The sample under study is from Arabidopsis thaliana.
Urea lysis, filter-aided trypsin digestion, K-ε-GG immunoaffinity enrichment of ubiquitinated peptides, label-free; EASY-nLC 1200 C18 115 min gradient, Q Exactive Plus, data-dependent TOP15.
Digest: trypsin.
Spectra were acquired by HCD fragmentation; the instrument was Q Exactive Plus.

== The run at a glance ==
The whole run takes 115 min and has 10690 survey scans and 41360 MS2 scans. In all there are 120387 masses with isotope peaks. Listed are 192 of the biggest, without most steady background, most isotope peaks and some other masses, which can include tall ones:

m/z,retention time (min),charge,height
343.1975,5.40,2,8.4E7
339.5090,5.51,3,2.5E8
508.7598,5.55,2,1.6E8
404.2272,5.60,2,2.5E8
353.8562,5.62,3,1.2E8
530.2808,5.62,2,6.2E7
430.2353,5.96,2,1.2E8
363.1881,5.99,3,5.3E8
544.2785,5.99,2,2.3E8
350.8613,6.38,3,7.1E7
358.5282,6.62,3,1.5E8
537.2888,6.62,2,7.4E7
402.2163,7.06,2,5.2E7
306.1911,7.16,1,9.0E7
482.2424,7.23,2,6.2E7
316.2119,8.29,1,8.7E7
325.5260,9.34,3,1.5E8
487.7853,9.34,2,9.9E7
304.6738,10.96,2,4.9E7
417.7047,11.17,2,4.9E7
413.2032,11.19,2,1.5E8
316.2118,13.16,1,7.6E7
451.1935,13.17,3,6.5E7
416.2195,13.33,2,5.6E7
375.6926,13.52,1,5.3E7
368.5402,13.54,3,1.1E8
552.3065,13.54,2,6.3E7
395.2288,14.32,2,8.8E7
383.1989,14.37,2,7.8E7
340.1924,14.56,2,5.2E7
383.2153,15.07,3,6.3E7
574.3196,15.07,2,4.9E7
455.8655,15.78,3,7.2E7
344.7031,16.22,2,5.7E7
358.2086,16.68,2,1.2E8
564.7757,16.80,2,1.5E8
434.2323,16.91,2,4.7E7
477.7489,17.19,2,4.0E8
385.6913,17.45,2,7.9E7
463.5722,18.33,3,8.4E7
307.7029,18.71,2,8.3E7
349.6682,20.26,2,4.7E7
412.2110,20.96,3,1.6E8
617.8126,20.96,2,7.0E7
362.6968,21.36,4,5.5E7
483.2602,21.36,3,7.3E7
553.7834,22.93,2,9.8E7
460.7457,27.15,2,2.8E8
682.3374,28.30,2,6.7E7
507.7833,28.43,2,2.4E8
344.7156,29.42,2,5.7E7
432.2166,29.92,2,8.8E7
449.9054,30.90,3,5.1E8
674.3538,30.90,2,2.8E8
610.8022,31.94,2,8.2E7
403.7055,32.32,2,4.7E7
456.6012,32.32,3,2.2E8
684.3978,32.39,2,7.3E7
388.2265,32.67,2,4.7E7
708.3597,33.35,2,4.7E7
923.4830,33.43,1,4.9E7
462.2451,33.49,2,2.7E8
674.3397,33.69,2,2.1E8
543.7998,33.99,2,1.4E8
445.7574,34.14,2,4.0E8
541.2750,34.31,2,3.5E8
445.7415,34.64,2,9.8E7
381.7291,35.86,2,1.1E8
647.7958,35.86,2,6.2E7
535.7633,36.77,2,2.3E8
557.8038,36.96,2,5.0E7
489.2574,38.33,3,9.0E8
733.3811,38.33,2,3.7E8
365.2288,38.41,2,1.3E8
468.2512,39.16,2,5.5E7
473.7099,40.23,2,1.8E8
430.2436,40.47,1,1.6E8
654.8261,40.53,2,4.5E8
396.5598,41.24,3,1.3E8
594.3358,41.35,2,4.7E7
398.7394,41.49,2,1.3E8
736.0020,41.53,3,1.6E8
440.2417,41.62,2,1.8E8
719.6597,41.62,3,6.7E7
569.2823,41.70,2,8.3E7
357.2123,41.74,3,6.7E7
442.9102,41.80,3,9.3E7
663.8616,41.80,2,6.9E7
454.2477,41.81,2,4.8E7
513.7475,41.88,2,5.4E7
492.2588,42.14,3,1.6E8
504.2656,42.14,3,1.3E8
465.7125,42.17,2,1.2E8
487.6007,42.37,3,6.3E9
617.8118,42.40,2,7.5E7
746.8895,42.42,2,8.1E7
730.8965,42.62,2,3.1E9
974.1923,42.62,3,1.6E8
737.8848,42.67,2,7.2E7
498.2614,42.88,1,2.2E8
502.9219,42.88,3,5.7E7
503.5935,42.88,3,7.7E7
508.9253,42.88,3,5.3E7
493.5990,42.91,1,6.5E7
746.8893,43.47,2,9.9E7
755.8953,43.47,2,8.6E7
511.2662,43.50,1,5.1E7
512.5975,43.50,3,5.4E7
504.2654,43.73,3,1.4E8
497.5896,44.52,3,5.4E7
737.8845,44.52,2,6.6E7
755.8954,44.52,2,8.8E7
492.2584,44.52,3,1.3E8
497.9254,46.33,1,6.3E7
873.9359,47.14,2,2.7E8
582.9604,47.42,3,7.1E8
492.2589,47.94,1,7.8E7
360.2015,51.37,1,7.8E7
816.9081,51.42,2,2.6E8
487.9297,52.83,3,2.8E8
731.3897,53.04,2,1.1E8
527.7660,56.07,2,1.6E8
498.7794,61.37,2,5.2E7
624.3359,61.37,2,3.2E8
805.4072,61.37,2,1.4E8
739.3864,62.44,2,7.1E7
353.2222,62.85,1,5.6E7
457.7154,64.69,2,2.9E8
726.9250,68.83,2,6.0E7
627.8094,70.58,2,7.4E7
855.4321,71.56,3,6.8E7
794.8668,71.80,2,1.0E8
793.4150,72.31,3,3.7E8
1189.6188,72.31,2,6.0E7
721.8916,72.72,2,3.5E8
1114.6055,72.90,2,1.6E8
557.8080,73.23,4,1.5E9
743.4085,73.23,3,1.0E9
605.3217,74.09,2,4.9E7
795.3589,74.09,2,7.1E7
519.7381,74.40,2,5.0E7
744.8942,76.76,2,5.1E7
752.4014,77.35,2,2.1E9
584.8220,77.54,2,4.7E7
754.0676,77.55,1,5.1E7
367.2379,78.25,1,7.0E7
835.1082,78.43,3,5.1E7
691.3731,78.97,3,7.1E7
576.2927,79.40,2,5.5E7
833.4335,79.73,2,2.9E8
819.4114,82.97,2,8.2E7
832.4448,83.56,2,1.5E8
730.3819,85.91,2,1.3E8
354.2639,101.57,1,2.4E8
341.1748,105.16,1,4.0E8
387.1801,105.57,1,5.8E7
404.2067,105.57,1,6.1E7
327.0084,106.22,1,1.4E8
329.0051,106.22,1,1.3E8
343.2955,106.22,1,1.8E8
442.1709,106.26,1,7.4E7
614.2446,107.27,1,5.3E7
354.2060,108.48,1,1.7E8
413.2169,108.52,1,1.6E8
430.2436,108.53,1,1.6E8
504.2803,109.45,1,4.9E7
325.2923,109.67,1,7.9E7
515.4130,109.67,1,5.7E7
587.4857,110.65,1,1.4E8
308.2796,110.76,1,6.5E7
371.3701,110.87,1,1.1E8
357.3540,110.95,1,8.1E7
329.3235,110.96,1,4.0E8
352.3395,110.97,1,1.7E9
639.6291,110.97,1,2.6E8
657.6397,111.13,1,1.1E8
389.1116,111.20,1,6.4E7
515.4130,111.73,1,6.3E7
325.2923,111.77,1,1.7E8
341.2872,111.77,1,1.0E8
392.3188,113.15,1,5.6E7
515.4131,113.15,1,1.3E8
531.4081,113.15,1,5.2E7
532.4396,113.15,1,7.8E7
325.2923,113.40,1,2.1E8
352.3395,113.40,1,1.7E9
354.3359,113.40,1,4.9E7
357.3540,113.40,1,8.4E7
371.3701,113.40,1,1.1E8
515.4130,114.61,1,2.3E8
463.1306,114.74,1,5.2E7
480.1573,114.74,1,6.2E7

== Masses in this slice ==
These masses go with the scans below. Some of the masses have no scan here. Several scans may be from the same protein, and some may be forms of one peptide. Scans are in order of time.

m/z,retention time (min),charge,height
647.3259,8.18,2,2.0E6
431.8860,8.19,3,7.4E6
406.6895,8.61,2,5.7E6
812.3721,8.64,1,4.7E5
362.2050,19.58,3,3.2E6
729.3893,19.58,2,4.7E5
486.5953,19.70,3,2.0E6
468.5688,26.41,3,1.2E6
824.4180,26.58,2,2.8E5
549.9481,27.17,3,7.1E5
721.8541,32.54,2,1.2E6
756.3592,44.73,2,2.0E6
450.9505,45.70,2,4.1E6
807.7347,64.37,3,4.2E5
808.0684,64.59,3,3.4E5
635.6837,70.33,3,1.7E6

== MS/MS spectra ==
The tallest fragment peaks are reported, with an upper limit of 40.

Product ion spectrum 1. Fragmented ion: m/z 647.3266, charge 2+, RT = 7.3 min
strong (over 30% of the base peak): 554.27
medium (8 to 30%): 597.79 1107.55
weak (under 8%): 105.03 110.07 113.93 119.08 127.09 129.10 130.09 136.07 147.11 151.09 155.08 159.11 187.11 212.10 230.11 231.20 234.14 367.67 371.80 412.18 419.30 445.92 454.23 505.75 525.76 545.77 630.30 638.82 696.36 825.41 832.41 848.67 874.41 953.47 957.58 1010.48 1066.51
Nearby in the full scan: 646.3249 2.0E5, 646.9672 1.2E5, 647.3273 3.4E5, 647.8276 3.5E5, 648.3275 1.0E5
Peaks accounted for: 147.11 y1, 234.14 y2, 454.23 y4, 696.36 y5, 825.41 y6, 953.47 y7, 1010.48 y8, 505.75 y8++, 1107.55 y9, 554.27 y9++, 597.79 y10++, 187.11 b2, 129.10 y1-H2O, 130.09 y1-NH3, 545.77 y9-NH3++, 159.11 a2, 638.82 prec-NH3++, 127.09 internal PG-CO, 155.08 internal PG, 412.18 internal PGQE, 136.07 imm(Y)
Proposed peptide: VSPGQEK[GG]GYSK (0.99)

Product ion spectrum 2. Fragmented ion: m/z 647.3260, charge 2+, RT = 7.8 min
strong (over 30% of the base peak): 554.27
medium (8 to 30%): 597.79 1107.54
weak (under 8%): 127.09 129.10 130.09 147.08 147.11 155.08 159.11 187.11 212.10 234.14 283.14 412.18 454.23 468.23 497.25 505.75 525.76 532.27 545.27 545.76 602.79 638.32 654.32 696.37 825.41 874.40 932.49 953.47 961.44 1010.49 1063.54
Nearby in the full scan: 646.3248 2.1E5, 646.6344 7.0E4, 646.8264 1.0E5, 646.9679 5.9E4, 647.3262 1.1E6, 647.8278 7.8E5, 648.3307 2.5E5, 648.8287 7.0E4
The same precursor as scan 1. Shared peaks include scan 1's y5, y6, y7, y8, y8++, y9, y9++ and y10++.
Peaks accounted for: 147.11 y1, 234.14 y2, 454.23 y4, 696.37 y5, 825.41 y6, 953.47 y7, 1010.49 y8, 505.75 y8++, 1107.54 y9, 554.27 y9++, 597.79 y10++, 187.11 b2, 129.10 y1-H2O, 130.09 y1-NH3, 468.23 y7-H2O++, 545.27 y9-H2O++, 545.76 y9-NH3++, 159.11 a2, 638.32 prec-H2O++, 127.09 internal PG-CO, 155.08 internal PG, 283.14 internal PGQ, 412.18 internal PGQE, 654.32 internal PGQEK[GG]
Proposed peptide: VSPGQEK[GG]GYSK (0.99)

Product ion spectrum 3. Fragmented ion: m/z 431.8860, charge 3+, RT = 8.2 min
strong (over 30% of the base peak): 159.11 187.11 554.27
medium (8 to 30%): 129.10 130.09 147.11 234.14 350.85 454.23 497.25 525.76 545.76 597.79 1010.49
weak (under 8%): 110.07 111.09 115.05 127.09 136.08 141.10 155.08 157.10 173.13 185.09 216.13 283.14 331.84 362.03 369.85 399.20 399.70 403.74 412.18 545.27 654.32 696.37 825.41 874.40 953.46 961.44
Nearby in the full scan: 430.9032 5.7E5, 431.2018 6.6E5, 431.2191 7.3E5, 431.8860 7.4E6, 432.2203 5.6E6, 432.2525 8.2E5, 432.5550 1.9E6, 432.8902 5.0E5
The same neutral mass as scan 2, in a different charge state and at about the same time. Shared peaks include that scan's y2, y4, y5, y6, y7, y8, y9++ and y10++.
Peaks accounted for: 147.11 y1, 234.14 y2, 454.23 y4, 696.37 y5, 825.41 y6, 953.46 y7, 1010.49 y8, 554.27 y9++, 369.85 y9+++, 597.79 y10++, 187.11 b2, 129.10 y1-H2O, 130.09 y1-NH3, 216.13 y2-H2O, 545.27 y9-H2O++, 545.76 y9-NH3++, 159.11 a2, 127.09 internal PG-CO, 155.08 internal PG, 157.10 internal SP-CO, 185.09 internal SP, 283.14 internal PGQ, 412.18 internal PGQE, 654.32 internal PGQEK[GG], 136.08 imm(Y)
Proposed peptide: VSPGQEK[GG]GYSK (0.99)

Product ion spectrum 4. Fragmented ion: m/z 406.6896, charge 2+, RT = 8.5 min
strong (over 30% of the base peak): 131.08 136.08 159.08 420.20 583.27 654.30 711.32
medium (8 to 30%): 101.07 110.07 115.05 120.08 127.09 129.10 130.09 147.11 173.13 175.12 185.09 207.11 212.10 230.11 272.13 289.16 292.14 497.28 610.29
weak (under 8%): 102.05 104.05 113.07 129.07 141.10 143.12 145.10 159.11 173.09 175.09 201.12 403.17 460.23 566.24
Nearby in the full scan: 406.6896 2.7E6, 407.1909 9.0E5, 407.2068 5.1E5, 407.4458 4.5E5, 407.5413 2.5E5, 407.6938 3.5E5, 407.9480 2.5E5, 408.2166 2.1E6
Peaks accounted for: 175.12 y1, 289.16 y2, 420.20 y3, 583.27 y4, 292.14 y4++, 654.30 y5, 711.32 y6, 159.08 b2, 230.11 b3, 272.13 y2-NH3, 403.17 y3-NH3, 566.24 y4-NH3, 212.10 b3-H2O, 131.08 a2, 101.07 internal GA-CO, 129.07 internal GA, 104.05 imm(M), 136.08 imm(Y)
Proposed peptide: TGAYMNR (0.99)

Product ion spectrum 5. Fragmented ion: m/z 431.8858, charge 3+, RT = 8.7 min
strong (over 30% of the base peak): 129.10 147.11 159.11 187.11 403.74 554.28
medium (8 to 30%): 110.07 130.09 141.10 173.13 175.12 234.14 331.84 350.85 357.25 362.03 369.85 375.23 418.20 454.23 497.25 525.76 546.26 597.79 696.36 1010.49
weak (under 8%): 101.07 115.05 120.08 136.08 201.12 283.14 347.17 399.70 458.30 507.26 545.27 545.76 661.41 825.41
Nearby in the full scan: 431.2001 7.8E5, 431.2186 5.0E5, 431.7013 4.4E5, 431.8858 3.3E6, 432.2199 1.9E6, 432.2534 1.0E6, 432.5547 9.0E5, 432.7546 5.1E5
The same precursor as scan 3. Shared peaks include that scan's y1, y2, y4, y6, y8, y9++, y9+++ and y10++.
Peaks accounted for: 147.11 y1, 234.14 y2, 454.23 y4, 825.41 y6, 1010.49 y8, 554.28 y9++, 369.85 y9+++, 597.79 y10++, 187.11 b2, 129.10 y1-H2O, 130.09 y1-NH3, 545.27 y9-H2O++, 545.76 y9-NH3++, 159.11 a2, 283.14 internal PGQ, 101.07 imm(Q), 136.08 imm(Y)
Proposed peptide: VSPGQEK[GG]GYSK (0.99)

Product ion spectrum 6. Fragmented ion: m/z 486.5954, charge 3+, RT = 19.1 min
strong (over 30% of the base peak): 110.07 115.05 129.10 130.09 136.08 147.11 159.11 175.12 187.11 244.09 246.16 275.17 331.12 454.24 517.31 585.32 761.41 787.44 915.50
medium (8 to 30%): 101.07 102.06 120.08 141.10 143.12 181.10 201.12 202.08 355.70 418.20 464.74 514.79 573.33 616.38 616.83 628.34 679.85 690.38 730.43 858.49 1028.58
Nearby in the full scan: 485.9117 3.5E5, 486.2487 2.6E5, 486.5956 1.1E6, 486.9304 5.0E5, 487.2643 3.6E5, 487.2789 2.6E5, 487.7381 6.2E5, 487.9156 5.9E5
Peaks accounted for: 147.11 y1, 275.17 y3, 517.31 y4, 616.38 y5, 787.44 y7, 915.50 y9, 1028.58 y10, 514.79 y10++, 679.85 y13++, 187.11 b2, 129.10 y1-H2O, 130.09 y1-NH3, 201.12 y2-NH3, 159.11 a2, 202.08 internal SN, 244.09 internal NE, 331.12 internal SNE, 102.06 imm(E)
Proposed peptide: VSNELGAGNVK[GG]GAK (0.99)

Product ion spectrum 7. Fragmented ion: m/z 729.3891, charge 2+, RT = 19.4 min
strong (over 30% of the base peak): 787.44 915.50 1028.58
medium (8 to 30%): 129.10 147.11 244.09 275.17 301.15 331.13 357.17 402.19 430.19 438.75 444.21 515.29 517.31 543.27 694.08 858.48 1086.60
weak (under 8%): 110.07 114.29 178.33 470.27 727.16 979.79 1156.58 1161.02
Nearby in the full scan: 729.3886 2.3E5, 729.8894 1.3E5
Same neutral mass as scan 6, at another charge and at about the same time. The peaks in common include that scan's y1, y3, y4, y7, y9 and y10.
Peaks accounted for: 147.11 y1, 275.17 y3, 517.31 y4, 787.44 y7, 858.48 y8, 915.50 y9, 1028.58 y10, 301.15 b3, 430.19 b4, 543.27 b5, 129.10 y1-H2O, 402.19 a4, 244.09 internal NE, 331.13 internal SNE, 357.17 internal NEL, 444.21 internal SNEL
Proposed peptide: VSNELGAGNVK[GG]GAK (0.99)

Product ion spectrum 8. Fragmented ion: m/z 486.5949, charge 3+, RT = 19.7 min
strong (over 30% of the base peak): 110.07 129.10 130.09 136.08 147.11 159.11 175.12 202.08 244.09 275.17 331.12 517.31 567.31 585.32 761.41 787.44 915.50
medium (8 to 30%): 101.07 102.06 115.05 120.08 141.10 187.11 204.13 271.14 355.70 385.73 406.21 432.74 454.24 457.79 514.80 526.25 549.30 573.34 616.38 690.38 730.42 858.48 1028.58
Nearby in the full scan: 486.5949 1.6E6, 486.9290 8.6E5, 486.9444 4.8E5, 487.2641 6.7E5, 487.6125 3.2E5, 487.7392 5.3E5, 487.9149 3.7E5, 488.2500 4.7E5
Same neutral mass as scan 7, at another charge and at about the same time. The peaks in common include scan 7's y1, y3, y4, y7, y8, y9 and y10.
Peaks accounted for: 147.11 y1, 275.17 y3, 517.31 y4, 616.38 y5, 730.42 y6, 787.44 y7, 858.48 y8, 915.50 y9, 1028.58 y10, 514.80 y10++, 187.11 b2, 129.10 y1-H2O, 130.09 y1-NH3, 526.25 b5-NH3, 159.11 a2, 202.08 internal SN, 244.09 internal NE, 271.14 internal GNV, 331.12 internal SNE, 102.06 imm(E)
Proposed peptide: VSNELGAGNVK[GG]GAK (0.99)

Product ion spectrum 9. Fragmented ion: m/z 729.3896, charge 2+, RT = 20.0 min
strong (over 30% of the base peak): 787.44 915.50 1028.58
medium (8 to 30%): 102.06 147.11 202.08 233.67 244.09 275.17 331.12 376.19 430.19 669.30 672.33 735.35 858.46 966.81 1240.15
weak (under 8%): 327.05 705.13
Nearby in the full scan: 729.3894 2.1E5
Same neutral mass as scan 6, at another charge. The peaks in common include that scan's y1, y3, y7, y9 and y10.
Peaks accounted for: 147.11 y1, 275.17 y3, 787.44 y7, 858.46 y8, 915.50 y9, 1028.58 y10, 430.19 b4, 202.08 internal SN, 244.09 internal NE, 331.12 internal SNE, 102.06 imm(E)
Proposed peptide: VSNELGAGNVK[GG]GAK (0.90)

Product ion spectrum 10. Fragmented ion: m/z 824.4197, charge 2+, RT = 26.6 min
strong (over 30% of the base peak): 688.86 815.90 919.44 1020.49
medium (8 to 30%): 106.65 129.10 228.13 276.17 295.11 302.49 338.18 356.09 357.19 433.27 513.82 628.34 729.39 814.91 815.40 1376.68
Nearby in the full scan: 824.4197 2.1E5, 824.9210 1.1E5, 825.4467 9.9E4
Peaks accounted for: 276.17 y2, 919.44 y9, 1020.49 y10, 1376.68 y12, 628.34 b5, 729.39 b6, 815.40 prec-H2O++, 815.90 prec-NH3++, 228.13 internal IN, 357.19 internal NK[GG]
Proposed peptide: SAINK[GG]TGTDEGALTR (0.90)

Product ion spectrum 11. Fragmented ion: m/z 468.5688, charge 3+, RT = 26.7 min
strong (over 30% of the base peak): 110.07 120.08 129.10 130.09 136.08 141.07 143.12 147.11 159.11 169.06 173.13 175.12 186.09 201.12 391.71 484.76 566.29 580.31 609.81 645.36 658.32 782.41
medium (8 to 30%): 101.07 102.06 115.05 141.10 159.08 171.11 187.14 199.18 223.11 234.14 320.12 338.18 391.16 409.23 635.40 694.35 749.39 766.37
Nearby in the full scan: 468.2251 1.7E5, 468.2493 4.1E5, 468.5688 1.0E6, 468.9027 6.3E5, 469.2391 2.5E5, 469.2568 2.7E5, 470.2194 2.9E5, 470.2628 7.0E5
Peaks accounted for: 147.11 y1, 645.36 y7, 782.41 y8, 391.71 y8++, 484.76 y10++, 566.29 y11++, 609.81 y12++, 186.09 b2, 129.10 y1-H2O, 130.09 y1-NH3, 658.32 y13-NH3++, 169.06 b2-NH3, 143.12 internal LG-CO, 171.11 internal LG, 102.06 imm(E), 110.07 imm(H), 136.08 imm(Y)
Proposed peptide: ANSYSVHGAALGEK (0.90)

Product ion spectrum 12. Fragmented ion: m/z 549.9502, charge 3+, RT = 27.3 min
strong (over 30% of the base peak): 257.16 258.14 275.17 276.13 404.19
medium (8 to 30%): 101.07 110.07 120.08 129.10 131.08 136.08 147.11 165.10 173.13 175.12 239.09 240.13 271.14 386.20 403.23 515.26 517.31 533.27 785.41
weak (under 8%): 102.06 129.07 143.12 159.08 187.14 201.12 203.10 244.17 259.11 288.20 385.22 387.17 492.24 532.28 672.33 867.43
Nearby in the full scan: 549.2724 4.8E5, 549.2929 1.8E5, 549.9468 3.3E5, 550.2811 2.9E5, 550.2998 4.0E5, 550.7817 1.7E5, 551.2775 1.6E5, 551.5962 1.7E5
Peaks accounted for: 175.12 y1, 517.31 y5, 159.08 b2, 386.20 b4, 131.08 a2, 244.17 a3, 102.06 imm(E)
Proposed peptide: SAINK[GG]TGTDEGALTR (0.90)

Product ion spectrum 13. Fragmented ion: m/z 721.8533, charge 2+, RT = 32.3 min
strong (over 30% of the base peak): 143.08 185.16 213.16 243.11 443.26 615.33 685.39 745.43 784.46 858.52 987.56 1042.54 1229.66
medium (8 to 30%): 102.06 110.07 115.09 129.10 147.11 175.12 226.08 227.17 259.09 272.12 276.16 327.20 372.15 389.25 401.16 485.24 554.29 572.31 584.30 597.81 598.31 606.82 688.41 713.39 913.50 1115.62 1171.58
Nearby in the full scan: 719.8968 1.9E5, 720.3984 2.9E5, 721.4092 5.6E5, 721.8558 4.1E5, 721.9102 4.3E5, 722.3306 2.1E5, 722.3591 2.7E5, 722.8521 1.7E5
Peaks accounted for: no assignments
Proposed peptide: no reliable match

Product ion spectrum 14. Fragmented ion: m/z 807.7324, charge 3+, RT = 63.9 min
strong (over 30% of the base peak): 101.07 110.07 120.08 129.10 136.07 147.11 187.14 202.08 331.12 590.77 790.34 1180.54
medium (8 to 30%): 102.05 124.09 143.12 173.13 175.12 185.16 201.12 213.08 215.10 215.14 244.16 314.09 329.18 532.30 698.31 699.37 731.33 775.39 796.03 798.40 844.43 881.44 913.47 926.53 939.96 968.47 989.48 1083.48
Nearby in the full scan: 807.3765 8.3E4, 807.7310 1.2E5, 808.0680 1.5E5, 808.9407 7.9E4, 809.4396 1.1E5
Peaks accounted for: 147.11 y1, 881.44 y8, 968.47 y9, 1180.54 y11, 590.77 y11++, 939.96 y16++, 202.08 b2, 331.12 b3, 913.47 b7, 129.10 y1-H2O, 173.13 internal LS-CO, 201.12 internal LS, 213.08 internal PD, 329.18 internal QLS, 101.07 imm(Q), 102.05 imm(E), 120.08 imm(F)
Proposed peptide: NSELVK[GG]QLSQPDSGSSDIQFK (0.99)

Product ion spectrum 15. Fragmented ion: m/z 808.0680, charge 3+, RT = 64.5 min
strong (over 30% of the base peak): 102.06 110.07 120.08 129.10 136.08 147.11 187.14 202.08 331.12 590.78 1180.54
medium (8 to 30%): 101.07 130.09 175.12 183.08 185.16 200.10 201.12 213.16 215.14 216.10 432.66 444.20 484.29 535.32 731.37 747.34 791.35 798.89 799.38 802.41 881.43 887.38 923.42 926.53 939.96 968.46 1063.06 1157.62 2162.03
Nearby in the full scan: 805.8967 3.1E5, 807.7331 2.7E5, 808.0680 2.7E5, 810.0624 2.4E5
Peaks accounted for: 147.11 y1, 535.32 y4, 881.43 y8, 968.46 y9, 1180.54 y11, 590.78 y11++, 939.96 y16++, 202.08 b2, 331.12 b3, 444.20 b4, 799.38 b14++, 129.10 y1-H2O, 130.09 y1-NH3, 185.16 internal LV-CO, 201.12 internal LS, 213.16 internal LV, 216.10 internal SQ, 484.29 internal K[GG]QL, 101.07 imm(Q), 102.06 imm(E), 120.08 imm(F)
Proposed peptide: NSELVK[GG]QLSQPDSGSSDIQFK at M+1 (0.99)

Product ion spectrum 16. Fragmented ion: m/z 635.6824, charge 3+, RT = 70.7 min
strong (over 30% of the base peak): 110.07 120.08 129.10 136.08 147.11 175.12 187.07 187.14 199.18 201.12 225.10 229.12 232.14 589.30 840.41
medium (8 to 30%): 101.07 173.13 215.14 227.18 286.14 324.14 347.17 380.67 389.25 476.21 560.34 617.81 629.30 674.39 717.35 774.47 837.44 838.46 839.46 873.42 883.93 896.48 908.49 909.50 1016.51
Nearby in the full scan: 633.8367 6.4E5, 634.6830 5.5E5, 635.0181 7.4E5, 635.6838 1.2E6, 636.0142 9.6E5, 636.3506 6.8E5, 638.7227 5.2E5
Peaks accounted for: 147.11 y1, 560.34 y6, 774.47 y8, 896.48 y18++, 229.12 b2, 286.14 b3, 129.10 y1-H2O, 201.12 a2
Proposed peptide: IDGASLSSASK[GG]TLGTALAK (0.90)

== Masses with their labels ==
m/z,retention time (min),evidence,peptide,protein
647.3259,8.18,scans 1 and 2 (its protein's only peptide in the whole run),VSPGQEK[GG]GYSK,At1g14910 (rests on one peptide)
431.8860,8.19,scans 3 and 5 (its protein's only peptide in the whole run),VSPGQEK[GG]GYSK,At1g14910 (rests on one peptide)
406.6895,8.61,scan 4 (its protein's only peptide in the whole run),TGAYMNR,Elongation factor P (EF-P) family protein (A0A654F590) (rests on one peptide)
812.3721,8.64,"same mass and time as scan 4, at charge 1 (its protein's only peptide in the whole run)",TGAYMNR,Elongation factor P (EF-P) family protein (A0A654F590) (rests on one peptide)
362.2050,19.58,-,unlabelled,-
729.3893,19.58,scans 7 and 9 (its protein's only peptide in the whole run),VSNELGAGNVK[GG]GAK,DTX18 (or a close relative) (rests on one peptide)
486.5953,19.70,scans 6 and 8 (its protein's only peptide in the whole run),VSNELGAGNVK[GG]GAK,DTX18 (or a close relative) (rests on one peptide)
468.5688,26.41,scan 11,ANSYSVHGAALGEK,TKL-1 (or a close relative)
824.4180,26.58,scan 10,SAINK[GG]TGTDEGALTR,ANN1
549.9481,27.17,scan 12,SAINK[GG]TGTDEGALTR,ANN1
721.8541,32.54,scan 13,unlabelled,-
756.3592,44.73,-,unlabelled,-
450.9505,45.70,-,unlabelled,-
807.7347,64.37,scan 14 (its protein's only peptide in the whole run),NSELVK[GG]QLSQPDSGSSDIQFK,ABCG37 (rests on one peptide)
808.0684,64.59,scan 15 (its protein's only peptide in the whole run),NSELVK[GG]QLSQPDSGSSDIQFK at M+1,ABCG37 (rests on one peptide)
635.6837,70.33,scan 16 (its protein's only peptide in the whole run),IDGASLSSASK[GG]TLGTALAK,UPL1 (rests on one peptide)